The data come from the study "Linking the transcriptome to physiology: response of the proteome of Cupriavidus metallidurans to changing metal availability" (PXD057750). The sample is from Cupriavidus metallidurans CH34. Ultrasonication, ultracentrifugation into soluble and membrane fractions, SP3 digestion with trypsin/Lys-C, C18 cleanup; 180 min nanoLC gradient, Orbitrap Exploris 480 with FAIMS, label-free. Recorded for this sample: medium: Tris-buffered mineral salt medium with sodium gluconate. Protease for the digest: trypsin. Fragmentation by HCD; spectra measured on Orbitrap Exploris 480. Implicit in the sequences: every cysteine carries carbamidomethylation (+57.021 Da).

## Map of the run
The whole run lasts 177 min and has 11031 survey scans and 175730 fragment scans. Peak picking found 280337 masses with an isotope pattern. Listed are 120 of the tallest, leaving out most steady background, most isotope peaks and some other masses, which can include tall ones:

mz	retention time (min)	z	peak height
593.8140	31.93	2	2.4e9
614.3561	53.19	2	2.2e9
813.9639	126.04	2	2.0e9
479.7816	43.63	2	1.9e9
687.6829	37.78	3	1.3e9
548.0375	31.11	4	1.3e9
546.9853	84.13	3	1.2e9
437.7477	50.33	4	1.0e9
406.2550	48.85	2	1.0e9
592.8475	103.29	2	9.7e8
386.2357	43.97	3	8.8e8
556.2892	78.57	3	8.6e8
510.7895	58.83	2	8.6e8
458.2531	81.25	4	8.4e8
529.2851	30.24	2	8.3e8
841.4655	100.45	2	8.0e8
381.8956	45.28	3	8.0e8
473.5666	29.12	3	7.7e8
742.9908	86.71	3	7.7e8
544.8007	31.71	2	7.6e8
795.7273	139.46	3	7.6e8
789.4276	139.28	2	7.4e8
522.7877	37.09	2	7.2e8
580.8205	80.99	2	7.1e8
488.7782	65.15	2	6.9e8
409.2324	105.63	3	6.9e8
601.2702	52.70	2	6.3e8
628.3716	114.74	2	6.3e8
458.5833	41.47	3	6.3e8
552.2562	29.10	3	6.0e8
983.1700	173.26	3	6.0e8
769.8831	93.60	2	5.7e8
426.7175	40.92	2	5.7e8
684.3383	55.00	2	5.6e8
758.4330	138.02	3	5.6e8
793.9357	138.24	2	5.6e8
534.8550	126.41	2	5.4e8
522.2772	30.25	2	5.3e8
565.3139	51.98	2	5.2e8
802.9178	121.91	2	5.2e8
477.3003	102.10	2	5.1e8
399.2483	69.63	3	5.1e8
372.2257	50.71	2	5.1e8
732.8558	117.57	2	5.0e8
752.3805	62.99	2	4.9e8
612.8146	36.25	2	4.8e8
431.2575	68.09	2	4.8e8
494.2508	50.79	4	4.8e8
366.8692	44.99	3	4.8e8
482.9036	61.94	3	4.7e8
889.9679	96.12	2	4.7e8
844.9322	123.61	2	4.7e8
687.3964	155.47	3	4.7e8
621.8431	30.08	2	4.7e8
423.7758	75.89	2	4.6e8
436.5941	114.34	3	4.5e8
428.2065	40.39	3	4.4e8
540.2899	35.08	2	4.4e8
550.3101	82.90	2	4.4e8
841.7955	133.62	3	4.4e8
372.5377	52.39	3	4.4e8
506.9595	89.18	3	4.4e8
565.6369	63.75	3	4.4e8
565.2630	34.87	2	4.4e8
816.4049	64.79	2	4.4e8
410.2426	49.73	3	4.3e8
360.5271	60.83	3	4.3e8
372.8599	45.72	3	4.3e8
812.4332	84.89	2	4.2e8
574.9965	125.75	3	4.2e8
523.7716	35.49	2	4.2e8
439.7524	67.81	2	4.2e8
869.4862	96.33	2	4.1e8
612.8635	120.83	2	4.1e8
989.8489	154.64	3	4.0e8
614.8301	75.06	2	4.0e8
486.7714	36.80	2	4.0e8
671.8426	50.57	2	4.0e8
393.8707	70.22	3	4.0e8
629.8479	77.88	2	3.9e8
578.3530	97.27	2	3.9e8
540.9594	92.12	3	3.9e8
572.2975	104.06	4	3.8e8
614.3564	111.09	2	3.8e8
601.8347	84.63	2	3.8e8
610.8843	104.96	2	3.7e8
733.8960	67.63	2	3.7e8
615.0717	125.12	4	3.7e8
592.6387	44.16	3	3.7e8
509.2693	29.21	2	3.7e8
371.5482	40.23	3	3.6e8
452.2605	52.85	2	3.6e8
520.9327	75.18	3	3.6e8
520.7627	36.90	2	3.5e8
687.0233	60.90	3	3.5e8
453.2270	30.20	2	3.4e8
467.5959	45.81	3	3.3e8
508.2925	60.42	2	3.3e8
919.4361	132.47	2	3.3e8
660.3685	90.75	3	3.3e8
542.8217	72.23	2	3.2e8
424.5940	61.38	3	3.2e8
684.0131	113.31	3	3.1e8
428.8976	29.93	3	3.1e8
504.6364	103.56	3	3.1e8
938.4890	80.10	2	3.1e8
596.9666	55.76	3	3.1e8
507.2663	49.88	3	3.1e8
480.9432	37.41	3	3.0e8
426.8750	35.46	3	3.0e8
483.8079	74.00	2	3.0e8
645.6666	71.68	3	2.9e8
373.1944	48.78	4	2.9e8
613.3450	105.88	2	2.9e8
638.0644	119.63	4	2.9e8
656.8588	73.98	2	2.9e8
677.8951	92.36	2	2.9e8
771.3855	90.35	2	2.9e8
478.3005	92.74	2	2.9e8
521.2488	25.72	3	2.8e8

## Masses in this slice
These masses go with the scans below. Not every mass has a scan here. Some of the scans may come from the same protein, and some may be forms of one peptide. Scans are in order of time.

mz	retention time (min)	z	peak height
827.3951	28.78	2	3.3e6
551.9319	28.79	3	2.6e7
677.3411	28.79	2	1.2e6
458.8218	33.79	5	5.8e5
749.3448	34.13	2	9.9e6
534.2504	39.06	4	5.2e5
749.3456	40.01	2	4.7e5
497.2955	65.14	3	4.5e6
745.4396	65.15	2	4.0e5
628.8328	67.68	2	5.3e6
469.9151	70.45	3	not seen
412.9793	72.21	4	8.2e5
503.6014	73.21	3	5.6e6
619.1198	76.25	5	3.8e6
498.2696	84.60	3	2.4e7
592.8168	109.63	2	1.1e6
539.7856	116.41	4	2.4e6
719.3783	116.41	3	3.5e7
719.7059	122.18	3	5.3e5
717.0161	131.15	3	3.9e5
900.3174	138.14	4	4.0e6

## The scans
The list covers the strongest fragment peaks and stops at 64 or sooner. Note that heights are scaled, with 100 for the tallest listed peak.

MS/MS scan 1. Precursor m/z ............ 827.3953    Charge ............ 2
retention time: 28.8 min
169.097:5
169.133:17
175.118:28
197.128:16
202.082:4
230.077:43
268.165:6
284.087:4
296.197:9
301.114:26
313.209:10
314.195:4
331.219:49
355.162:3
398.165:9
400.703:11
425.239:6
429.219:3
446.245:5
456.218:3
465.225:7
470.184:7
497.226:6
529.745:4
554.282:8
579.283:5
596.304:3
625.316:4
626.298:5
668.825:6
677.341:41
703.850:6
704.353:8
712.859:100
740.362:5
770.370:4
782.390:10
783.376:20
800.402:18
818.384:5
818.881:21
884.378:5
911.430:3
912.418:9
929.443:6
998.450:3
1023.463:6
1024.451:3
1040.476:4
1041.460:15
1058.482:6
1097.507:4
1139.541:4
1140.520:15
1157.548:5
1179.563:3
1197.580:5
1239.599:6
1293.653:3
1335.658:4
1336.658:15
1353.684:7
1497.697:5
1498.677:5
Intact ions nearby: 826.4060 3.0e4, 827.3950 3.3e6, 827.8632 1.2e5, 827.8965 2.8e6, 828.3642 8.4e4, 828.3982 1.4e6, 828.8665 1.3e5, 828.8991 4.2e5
Ions assigned:
y(1): 175.118
y(2): 331.219
y(3): 446.245
y(6): 800.402
y(7): 929.443
y(7)²⁺: 465.225
y(8): 1058.482
y(8)²⁺: 529.745
y(9): 1157.548
y(9)²⁺: 579.283
y(11): 1353.684
y(11)²⁺: 677.341
y(12)²⁺: 712.859
y(13)²⁺: 770.370
b(2): 230.077
b(3): 301.114
b(4): 398.165
b(6): 596.304
y(2)-H2O: 313.209
y(2)-NH3: 314.195
y(3)-NH3: 429.219
y(6)-H2O: 782.390
y(6)-NH3: 783.376
y(7)-H2O: 911.430
y(7)-NH3: 912.418
y(7)-H2O²⁺: 456.218
y(8)-H2O: 1040.476
y(8)-NH3: 1041.460
y(9)-H2O: 1139.541
y(9)-NH3: 1140.520
y(10)-NH3: 1239.599
y(11)-H2O: 1335.658
y(11)-NH3: 1336.658
y(11)-NH3²⁺: 668.825
y(12)-H2O²⁺: 703.850
y(12)-NH3²⁺: 704.353
b(3)-NH3: 284.087
a(2): 202.082
precursor-H2O²⁺: 818.384
precursor-NH3²⁺: 818.881
int(AP): 169.097
int(PV-CO): 169.133
int(PV): 197.128
int(APV): 268.165
int(PVV): 296.197
int(EPQ): 355.162
int(PVVE): 425.239
int(PQED): 470.184
int(PVVEE): 554.282
Possible sequences:
- NDAPVVEEPQEDRR: almost certain, 99%
Source protein: Small ribosomal subunit protein uS3 (rpsC, Q1LI43)

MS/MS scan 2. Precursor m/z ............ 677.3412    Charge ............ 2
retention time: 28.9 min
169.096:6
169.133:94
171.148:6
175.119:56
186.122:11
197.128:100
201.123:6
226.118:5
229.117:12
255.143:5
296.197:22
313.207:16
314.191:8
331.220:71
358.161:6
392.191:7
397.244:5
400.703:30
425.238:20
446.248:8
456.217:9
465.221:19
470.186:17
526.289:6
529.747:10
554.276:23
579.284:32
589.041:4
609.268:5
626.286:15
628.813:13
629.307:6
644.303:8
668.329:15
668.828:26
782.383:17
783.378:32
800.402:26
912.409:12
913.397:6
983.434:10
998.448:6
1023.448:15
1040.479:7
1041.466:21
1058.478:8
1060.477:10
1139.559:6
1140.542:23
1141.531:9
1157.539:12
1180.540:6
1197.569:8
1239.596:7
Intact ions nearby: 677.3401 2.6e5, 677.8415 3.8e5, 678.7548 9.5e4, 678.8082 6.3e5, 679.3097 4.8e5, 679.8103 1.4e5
Relative to scan 1, the neutral mass is about 300.11 Da lighter. The two peak together, so the shorter may have broken off the longer in the ion source. Shared peaks include scan 1's y(2), y(3), y(6), y(7)²⁺, y(8), y(8)²⁺, y(9) and y(9)²⁺. Moved by the same mass: that scan's b(6) to 296.197 (b(3) here).
Ions assigned:
y(1): 175.119
y(2): 331.220
y(3): 446.248
y(6): 800.402
y(6)²⁺: 400.703
y(7)²⁺: 465.221
y(8): 1058.478
y(8)²⁺: 529.747
y(9): 1157.539
y(9)²⁺: 579.284
y(10)²⁺: 628.813
b(2): 197.128
b(3): 296.197
b(4): 425.238
b(5): 554.276
b(9): 1023.448
y(2)-H2O: 313.207
y(2)-NH3: 314.191
y(6)-H2O: 782.383
y(6)-NH3: 783.378
y(6)-NH3²⁺: 392.191
y(7)-NH3: 912.409
y(7)-H2O²⁺: 456.217
y(8)-H2O: 1040.479
y(8)-NH3: 1041.466
y(9)-H2O: 1139.559
y(9)-NH3: 1140.542
y(10)-NH3: 1239.596
a(2): 169.133
a(4): 397.244
a(5): 526.289
precursor-H2O²⁺: 668.329
precursor-NH3²⁺: 668.828
int(VE-CO): 201.123
int(PQ): 226.118
int(VE): 229.117
int(VEE): 358.161
int(PQED): 470.186
int(PQEDR): 626.286
Possible sequences:
- PVVEEPQEDRR: almost certain, 99%
Source protein: Small ribosomal subunit protein uS3 (rpsC, Q1LI43)

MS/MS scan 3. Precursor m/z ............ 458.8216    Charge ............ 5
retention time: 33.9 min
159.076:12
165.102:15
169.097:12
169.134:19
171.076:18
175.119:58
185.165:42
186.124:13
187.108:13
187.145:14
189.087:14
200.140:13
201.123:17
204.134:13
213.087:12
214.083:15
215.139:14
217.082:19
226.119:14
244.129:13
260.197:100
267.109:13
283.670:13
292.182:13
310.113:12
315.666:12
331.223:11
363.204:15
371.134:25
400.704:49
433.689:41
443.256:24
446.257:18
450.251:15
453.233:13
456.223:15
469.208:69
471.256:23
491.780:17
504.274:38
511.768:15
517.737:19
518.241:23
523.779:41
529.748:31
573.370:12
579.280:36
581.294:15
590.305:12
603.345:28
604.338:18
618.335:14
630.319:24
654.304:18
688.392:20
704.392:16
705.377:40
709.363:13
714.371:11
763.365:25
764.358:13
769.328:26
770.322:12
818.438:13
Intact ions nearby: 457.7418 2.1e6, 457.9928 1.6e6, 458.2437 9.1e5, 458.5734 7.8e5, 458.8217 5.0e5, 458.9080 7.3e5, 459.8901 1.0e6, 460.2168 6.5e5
Compared with scan 1, the neutral mass is about 636.30 Da heavier. Recurring here: that scan's y(1), y(2), y(8)²⁺ and y(9)²⁺.
Ions assigned:
y(1): 175.119
y(2): 331.223
y(6)²⁺: 400.704
y(8)²⁺: 529.748
y(9)²⁺: 579.280
b(3): 310.113
b(8)²⁺: 433.689
b(9)²⁺: 469.208
b(10)²⁺: 517.737
y(7)-H2O²⁺: 456.223
b(10)²⁺ M+1: 518.241
Possible sequences:
- GDHLGRN(deam)DAPVVEEPQEDRR: more likely than not, 80%
Source protein: Small ribosomal subunit protein uS3 (rpsC, Q1LI43), if the peptide is right

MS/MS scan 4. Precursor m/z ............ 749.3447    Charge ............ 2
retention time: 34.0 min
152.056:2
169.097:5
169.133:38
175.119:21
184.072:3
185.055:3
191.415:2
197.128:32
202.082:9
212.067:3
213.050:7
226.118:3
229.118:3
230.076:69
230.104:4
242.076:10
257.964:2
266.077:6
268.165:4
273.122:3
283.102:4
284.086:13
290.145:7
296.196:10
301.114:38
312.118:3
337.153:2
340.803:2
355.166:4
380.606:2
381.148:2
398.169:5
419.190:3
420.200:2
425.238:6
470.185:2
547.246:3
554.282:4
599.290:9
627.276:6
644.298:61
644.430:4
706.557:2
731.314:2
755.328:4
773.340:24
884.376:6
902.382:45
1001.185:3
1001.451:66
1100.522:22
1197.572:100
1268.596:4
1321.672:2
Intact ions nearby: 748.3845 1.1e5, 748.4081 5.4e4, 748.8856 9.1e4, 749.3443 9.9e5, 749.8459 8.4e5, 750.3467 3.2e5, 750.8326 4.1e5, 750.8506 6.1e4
Against scan 1, the neutral mass is about 156.10 Da lighter. Recurring here: scan 1's b(2), b(3), b(4) and y(1). Shifted by that mass: that scan's y(3) to 290.145 (y(2) here), y(6) to 644.298 (y(5) here), y(7) to 773.340 (y(6) here), y(8) to 902.382 (y(7) here), y(9) to 1001.451 (y(8) here).
Ions assigned:
y(1): 175.119
y(2): 290.145
y(3): 419.190
y(4): 547.246
y(5): 644.298
y(6): 773.340
y(7): 902.382
y(8): 1001.451
y(9): 1100.522
y(10): 1197.572
y(10)²⁺: 599.290
b(2): 230.076
b(3): 301.114
b(4): 398.169
y(5)-NH3: 627.276
y(6)-H2O: 755.328
y(7)-H2O: 884.376
b(2)-H2O: 212.067
b(2)-NH3: 213.050
b(3)-H2O: 283.102
b(3)-NH3: 284.086
a(2): 202.082
a(3): 273.122
int(AP): 169.097
int(PV-CO): 169.133
int(PV): 197.128
int(PQ): 226.118
int(VE): 229.118
int(APV): 268.165
int(PVV): 296.196
int(PVVE): 425.238
int(PQED): 470.185
int(PVVEE): 554.282
Possible sequences:
- NDAPVVEEPQEDR: almost certain, 99%
Source protein: Small ribosomal subunit protein uS3 (rpsC, Q1LI43)

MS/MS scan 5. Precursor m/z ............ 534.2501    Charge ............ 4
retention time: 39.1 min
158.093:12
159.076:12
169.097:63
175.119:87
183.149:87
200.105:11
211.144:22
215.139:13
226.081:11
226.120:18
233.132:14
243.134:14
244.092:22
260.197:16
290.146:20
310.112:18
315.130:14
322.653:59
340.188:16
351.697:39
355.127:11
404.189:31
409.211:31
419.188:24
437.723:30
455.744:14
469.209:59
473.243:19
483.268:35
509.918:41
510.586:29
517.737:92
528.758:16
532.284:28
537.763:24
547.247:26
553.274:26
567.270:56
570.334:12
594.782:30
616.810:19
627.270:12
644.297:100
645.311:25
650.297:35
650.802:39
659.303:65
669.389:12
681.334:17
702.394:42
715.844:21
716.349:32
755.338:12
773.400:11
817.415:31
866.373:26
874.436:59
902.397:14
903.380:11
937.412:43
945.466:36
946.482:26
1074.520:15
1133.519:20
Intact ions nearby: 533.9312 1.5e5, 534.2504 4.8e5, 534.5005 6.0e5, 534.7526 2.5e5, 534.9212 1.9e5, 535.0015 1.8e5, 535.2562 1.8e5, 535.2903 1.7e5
Against scan 4, the neutral mass is about 636.30 Da heavier. The peaks in common include that scan's y(1), y(2), y(3), y(4) and y(5). Shifted by that mass: that scan's b(2) to 866.373 (b(8) here), b(3) to 937.412 (b(9) here).
Ions assigned:
y(1): 175.119
y(2): 290.146
y(3): 419.188
y(4): 547.247
y(5): 644.297
y(5)²⁺: 322.653
b(3): 310.112
b(8): 866.373
b(9): 937.412
b(9)²⁺: 469.209
b(10)²⁺: 517.737
b(11)²⁺: 567.270
b(12)²⁺: 616.810
y(1)-NH3: 158.093
y(5)-NH3: 627.270
y(6)-H2O: 755.338
Possible sequences:
- GDHLGRN(deam)DAPVVEEPQEDR: highly likely, 95%
Source protein: Small ribosomal subunit protein uS3 (rpsC, Q1LI43)

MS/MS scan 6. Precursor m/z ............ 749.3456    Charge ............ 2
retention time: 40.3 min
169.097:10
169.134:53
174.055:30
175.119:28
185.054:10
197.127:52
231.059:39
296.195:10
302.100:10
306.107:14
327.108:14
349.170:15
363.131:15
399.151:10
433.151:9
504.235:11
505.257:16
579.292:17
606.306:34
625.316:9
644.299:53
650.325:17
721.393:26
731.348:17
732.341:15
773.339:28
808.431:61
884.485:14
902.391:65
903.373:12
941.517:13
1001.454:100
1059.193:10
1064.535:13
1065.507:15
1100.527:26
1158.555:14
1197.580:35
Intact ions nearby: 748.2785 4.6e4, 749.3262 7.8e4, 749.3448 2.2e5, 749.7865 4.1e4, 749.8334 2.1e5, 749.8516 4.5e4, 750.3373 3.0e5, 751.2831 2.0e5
The same precursor as scan 4, but 6 min later. Recurring here: that scan's y(1), y(5), y(6), y(7), y(8), y(9) and y(10).
Ions assigned:
y(1): 175.119
y(5): 644.299
y(6): 773.339
y(7): 902.391
y(8): 1001.454
y(9): 1100.527
y(10): 1197.580
int(PVV): 296.195
Possible sequences:
- NDAPVVEEPQEDR: almost certain, 99%
Source protein: Small ribosomal subunit protein uS3 (rpsC, Q1LI43)

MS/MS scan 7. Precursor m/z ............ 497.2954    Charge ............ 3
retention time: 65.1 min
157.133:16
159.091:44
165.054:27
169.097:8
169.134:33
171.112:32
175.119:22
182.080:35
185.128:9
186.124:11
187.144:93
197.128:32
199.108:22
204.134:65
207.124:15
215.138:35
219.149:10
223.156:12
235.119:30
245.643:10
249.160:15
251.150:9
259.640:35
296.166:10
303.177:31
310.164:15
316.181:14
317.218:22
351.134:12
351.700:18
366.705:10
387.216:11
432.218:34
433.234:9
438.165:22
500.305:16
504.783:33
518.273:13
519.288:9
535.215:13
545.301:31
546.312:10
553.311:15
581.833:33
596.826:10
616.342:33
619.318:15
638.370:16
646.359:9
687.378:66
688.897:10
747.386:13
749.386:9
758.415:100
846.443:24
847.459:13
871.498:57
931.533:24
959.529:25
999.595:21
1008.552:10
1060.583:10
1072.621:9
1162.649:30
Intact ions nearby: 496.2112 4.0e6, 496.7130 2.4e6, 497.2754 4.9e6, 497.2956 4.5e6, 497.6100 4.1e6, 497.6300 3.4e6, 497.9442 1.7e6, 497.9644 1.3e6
Ions assigned:
y(2): 204.134
y(3): 317.218
y(10): 999.595
y(10)²⁺: 500.305
y(11): 1162.649
y(11)²⁺: 581.833
y(12)²⁺: 638.370
y(13)²⁺: 688.897
b(2): 215.138
y(2)-H2O: 186.124
b(2)-H2O: 197.128
a(2): 187.144
Possible sequences:
- ITIYSSRPGVVIGK: highly likely, 90%
Source protein: Small ribosomal subunit protein uS3 (rpsC, Q1LI43)
Probable second peptide in the scan: TPVSPHLAAALEGAR (3+, m/z 497.28): y(1) 175.119, b(2) 199.108, y(3) 303.177, y(4) 432.218, y(5) 545.301, y(6) 616.342, b(6) 619.318, y(7) 687.378, y(8) 758.415, y(9) 871.498, y(10) 1008.552

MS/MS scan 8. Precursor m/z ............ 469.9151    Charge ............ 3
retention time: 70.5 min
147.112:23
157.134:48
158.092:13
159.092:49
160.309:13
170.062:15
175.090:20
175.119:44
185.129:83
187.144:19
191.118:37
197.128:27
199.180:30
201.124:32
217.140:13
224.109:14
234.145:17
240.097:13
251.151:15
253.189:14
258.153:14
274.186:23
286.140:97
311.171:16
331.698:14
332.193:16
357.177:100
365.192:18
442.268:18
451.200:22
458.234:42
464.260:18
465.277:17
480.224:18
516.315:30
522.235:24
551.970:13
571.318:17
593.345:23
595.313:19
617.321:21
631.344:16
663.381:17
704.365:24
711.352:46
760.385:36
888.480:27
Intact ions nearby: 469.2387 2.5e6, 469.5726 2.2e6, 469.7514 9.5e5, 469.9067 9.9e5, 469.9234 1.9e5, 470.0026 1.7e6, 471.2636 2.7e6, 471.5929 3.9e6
Ions assigned:
y(1): 175.119
y(2): 274.186
y(4): 516.315
y(5): 631.344
y(6): 760.385
y(7): 888.480
y(10)²⁺: 595.313
b(11)²⁺: 617.321
y(1)-NH3: 158.092
a(2): 191.118
precursor²⁺: 704.365
Possible sequences:
- FAGMLKEDIEVR: almost certain, 99%
Source protein: Small ribosomal subunit protein uS3 (rpsC, Q1LI43)

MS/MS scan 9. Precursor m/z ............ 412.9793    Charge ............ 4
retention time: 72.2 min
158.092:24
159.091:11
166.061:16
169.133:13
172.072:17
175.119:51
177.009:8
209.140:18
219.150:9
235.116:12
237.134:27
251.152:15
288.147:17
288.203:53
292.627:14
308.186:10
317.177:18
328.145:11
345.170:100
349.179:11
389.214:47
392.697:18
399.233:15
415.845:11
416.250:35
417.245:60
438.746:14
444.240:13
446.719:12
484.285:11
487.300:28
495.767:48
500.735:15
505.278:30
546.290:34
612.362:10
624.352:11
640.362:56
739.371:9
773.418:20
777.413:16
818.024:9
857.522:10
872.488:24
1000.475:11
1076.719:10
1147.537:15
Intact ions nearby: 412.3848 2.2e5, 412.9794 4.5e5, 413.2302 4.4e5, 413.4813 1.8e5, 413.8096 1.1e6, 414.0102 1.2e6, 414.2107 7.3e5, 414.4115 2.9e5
Ions assigned:
y(1): 175.119
y(2): 288.203
y(3): 417.245
y(4): 546.290
y(6): 773.418
y(7): 872.488
y(8)²⁺: 505.278
b(2): 288.147
b(3): 345.170
b(4): 444.240
b(6): 640.362
b(7): 777.413
b(7)²⁺: 389.214
b(8)²⁺: 438.746
b(9)²⁺: 495.767
y(1)-NH3: 158.092
y(3)-H2O: 399.233
b(3)-NH3: 328.145
a(3): 317.177
a(6): 612.362
int(VH-CO): 209.140
int(VH): 237.134
Possible sequences:
- RMGVPVHVNIEEIR: almost certain, 99%
Source protein: Small ribosomal subunit protein uS3 (rpsC, Q1LI43)

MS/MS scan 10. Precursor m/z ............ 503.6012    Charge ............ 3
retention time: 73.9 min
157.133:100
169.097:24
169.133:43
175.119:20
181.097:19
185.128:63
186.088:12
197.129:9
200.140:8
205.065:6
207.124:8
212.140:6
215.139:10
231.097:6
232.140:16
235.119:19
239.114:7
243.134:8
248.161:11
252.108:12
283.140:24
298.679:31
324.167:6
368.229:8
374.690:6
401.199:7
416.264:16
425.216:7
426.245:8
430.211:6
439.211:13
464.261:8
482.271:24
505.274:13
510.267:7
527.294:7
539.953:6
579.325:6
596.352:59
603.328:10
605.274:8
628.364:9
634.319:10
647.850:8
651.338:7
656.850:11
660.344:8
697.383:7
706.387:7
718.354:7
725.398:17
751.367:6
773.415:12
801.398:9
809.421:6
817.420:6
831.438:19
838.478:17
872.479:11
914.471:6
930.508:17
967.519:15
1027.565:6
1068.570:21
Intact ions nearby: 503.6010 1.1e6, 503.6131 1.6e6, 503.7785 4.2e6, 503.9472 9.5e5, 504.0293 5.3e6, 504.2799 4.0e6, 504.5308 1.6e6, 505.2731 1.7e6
Compared with scan 9, the neutral mass is about 140.11 Da lighter. Shared peaks include that scan's y(1), y(6), y(7) and y(8)²⁺. Shifted by that mass: that scan's b(3) to 205.065 (b(2) here).
Ions assigned:
y(1): 175.119
y(6): 773.415
y(7): 872.479
y(8)²⁺: 505.274
y(10)²⁺: 603.328
b(2): 205.065
precursor-CH4SO³⁺: 482.271
Possible sequences:
- M(ox)GVPVHVNIEEIR: highly likely, 90%
Source protein: Small ribosomal subunit protein uS3 (rpsC, Q1LI43)

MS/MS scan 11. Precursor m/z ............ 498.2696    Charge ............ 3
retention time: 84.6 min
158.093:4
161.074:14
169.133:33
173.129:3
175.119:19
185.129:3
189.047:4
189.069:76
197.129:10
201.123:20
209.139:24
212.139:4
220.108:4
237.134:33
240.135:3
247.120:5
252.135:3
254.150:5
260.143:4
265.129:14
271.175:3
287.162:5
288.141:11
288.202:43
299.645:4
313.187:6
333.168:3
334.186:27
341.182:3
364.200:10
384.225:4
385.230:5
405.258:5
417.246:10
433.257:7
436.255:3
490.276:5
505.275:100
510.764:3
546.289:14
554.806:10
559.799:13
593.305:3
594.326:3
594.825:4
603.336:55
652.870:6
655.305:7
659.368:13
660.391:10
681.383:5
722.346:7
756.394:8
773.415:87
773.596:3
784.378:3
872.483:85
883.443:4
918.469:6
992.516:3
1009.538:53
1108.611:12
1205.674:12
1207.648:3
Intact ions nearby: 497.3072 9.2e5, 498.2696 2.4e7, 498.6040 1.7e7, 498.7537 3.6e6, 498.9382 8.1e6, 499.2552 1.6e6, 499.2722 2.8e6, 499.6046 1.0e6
Compared with scan 10, this peptide measures about 15.99 Da lighter. Shared peaks include scan 10's y(1), y(6), y(7), y(8)²⁺ and y(10)²⁺. Moved by the same mass: scan 10's b(2) to 189.069.
Ions assigned:
y(1): 175.119
y(2): 288.202
y(3): 417.246
y(4): 546.289
y(5): 659.368
y(6): 773.415
y(7): 872.483
y(8): 1009.538
y(8)²⁺: 505.275
y(9): 1108.611
y(9)²⁺: 554.806
y(10): 1205.674
y(10)²⁺: 603.336
y(11)²⁺: 652.870
y(12)²⁺: 681.383
b(2): 189.069
b(3): 288.141
y(1)-NH3: 158.093
y(2)-NH3: 271.175
y(6)-NH3: 756.394
y(8)-NH3: 992.516
y(10)-H2O²⁺: 594.326
y(10)-NH3²⁺: 594.825
a(2): 161.074
a(3): 260.143
int(VP-CO): 169.133
int(VP): 197.129
int(VH-CO): 209.139
int(VH): 237.134
int(GVP): 254.150
int(PVH): 334.186
int(VPVH): 433.257
Possible sequences:
- MGVPVHVNIEEIR: almost certain, 99%
Source protein: Small ribosomal subunit protein uS3 (rpsC, Q1LI43)

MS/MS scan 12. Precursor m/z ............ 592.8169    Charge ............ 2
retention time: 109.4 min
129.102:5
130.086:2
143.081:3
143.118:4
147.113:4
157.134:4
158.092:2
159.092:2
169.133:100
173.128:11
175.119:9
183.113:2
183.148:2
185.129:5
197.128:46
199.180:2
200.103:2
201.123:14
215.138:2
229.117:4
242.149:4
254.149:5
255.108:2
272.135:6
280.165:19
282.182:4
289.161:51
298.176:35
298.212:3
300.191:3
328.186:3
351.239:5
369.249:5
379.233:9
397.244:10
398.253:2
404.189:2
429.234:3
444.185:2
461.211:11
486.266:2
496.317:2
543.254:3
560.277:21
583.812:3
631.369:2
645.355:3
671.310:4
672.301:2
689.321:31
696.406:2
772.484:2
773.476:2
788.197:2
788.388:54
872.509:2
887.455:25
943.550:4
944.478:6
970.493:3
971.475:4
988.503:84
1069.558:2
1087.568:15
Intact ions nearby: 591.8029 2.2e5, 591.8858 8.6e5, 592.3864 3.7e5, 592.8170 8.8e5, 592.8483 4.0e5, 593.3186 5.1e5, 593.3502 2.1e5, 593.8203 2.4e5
Ions assigned: nothing assigned
Possible sequences: no peptide assigned

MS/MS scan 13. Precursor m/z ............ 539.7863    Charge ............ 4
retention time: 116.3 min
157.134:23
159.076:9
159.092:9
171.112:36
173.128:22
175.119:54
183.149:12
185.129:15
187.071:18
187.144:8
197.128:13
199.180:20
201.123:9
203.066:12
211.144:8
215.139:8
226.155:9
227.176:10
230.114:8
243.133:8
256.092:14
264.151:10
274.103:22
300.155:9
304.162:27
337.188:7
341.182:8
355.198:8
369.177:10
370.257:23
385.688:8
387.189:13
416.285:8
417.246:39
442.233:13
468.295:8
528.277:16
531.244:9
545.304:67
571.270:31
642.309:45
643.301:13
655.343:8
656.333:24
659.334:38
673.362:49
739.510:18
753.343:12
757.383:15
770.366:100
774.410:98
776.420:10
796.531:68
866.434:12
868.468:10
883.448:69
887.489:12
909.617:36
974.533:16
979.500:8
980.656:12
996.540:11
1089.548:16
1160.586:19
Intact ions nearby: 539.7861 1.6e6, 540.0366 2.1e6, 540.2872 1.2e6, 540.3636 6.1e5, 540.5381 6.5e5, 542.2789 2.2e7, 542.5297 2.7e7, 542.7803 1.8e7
Ions assigned:
y(1): 175.119
y(2): 304.162
y(3): 417.246
y(4): 545.304
y(5): 673.362
y(5)²⁺: 337.188
y(6): 774.410
y(7): 887.489
y(8): 974.533
y(9): 1089.548
y(10): 1160.586
b(2): 226.155
b(3): 355.198
b(5): 571.270
b(6): 642.309
b(7): 770.366
b(7)²⁺: 385.688
b(8): 883.448
b(8)²⁺: 442.233
b(9): 996.540
y(4)-NH3: 528.277
y(4)-H2O²⁺: 264.151
y(5)-H2O: 655.343
y(5)-NH3: 656.333
y(6)-NH3: 757.383
b(7)-NH3: 753.343
b(8)-NH3: 866.434
b(9)-NH3: 979.500
int(IA-CO): 157.134
int(DA-CO): 159.076
int(SI-CO): 173.128
int(IA): 185.129
int(DA): 187.071
int(IT-CO): 187.144
int(IT-H2O): 197.128
int(LI-CO): 199.180
int(SI): 201.123
int(DS): 203.066
int(IT): 215.139
int(LI): 227.176
int(TQ): 230.114
int(LE): 243.133
int(ADS-H2O): 256.092
int(ADS): 274.103
int(IAD): 300.155
int(IADS): 387.189
Possible sequences:
- KPETDAQLIADSITQQLER: almost certain, 99%
Source protein: Small ribosomal subunit protein uS3 (rpsC, Q1LI43)

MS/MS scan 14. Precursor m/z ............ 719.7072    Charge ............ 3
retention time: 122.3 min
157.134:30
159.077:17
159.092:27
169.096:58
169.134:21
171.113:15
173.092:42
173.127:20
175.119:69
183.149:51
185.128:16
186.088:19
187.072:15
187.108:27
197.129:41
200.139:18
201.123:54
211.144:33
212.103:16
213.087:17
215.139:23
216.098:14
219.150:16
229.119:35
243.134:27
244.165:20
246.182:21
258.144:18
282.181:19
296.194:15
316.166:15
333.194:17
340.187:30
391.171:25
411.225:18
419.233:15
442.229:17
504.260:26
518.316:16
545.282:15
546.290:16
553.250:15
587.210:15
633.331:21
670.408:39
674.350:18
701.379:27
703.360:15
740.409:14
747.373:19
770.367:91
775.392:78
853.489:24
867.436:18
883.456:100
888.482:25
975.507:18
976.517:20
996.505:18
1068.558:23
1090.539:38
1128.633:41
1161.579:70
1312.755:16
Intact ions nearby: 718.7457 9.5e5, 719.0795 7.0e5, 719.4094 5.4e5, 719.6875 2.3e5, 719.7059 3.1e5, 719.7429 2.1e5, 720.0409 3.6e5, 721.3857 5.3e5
Against scan 13, the neutral mass is about 0.98 Da heavier. Shared peaks include that scan's b(7), b(8), b(8)²⁺ and y(1). Moved by the same mass: that scan's y(4) to 546.290, y(5) to 674.350, y(6) to 775.392, y(7) to 888.482, y(8) to 975.507.
Ions assigned:
y(1): 175.119
y(4): 546.290
y(5): 674.350
y(6): 775.392
y(7): 888.482
y(8): 975.507
y(9): 1090.539
y(10): 1161.579
b(7): 770.367
b(8): 883.456
b(8)²⁺: 442.229
b(3)-H2O²⁺: 169.096
y(8) M+1: 976.517
Possible sequences:
- KPETDAQLIADSITQQ(deam)LER: highly likely, 90%
- KPETDAQLIADSITQ(deam)QLER: less likely, 5%
Source protein: Small ribosomal subunit protein uS3 (rpsC, Q1LI43)

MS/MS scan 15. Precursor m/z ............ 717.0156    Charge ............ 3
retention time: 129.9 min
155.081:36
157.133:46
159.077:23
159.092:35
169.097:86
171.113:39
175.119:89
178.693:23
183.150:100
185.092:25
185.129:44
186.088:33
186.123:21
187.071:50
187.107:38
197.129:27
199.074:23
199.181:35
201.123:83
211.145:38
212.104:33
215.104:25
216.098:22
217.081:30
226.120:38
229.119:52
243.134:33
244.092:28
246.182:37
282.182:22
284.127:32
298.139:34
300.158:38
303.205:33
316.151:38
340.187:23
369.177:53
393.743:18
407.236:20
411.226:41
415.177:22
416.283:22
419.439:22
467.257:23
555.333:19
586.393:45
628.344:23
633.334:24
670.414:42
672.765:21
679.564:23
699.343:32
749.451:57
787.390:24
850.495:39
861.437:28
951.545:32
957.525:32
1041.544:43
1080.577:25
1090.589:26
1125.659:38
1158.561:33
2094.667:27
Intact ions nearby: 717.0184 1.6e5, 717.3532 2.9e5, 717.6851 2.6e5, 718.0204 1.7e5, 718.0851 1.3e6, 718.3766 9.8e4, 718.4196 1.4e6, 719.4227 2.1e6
Ions assigned:
y(2): 246.182
y(3): 303.205
y(4): 416.283
y(6): 586.393
y(7): 749.451
y(8): 850.495
y(9): 951.545
y(10): 1080.577
b(2): 187.071
b(3): 300.158
b(4): 415.177
a(2): 159.077
Possible sequences:
- ADIDYGFSEAETTYGIIGVK: almost certain, 99%
Source protein: Small ribosomal subunit protein uS3 (rpsC, Q1LI43)

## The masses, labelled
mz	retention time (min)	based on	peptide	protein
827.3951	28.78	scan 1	NDAPVVEEPQEDRR	rpsC
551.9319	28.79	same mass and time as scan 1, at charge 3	NDAPVVEEPQEDRR	rpsC
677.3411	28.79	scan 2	PVVEEPQEDRR	rpsC
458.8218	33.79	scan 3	GDHLGRN(deam)DAPVVEEPQEDRR (uncertain)	rpsC, if the peptide is right
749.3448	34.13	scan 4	NDAPVVEEPQEDR	rpsC
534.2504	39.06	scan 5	GDHLGRN(deam)DAPVVEEPQEDR	rpsC
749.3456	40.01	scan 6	NDAPVVEEPQEDR	rpsC
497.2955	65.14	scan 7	ITIYSSRPGVVIGK	rpsC
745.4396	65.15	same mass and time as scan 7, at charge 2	ITIYSSRPGVVIGK	rpsC
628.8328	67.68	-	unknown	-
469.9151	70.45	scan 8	FAGMLKEDIEVR	rpsC
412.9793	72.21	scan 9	RMGVPVHVNIEEIR	rpsC
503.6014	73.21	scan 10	M(ox)GVPVHVNIEEIR	rpsC
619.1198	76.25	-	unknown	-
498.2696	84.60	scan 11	MGVPVHVNIEEIR	rpsC
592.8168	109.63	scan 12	unknown	-
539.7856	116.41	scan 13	KPETDAQLIADSITQQLER	rpsC
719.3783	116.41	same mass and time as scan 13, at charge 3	KPETDAQLIADSITQQLER	rpsC
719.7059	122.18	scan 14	KPETDAQLIADSITQQ(deam)LER (site uncertain)	rpsC
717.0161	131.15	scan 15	ADIDYGFSEAETTYGIIGVK	rpsC
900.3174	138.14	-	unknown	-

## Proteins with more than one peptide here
- Scans 1, 2, 4, 5, 6, 7, 8, 9, 10, 11, 13, 14 and 15: 10 peptides of Small ribosomal subunit protein uS3 (rpsC, Q1LI43). These scans cover residues 29-40, 66-79, 94-126, 180-199 and 205-224 of its 265 residues. Scan 3 may belong here too.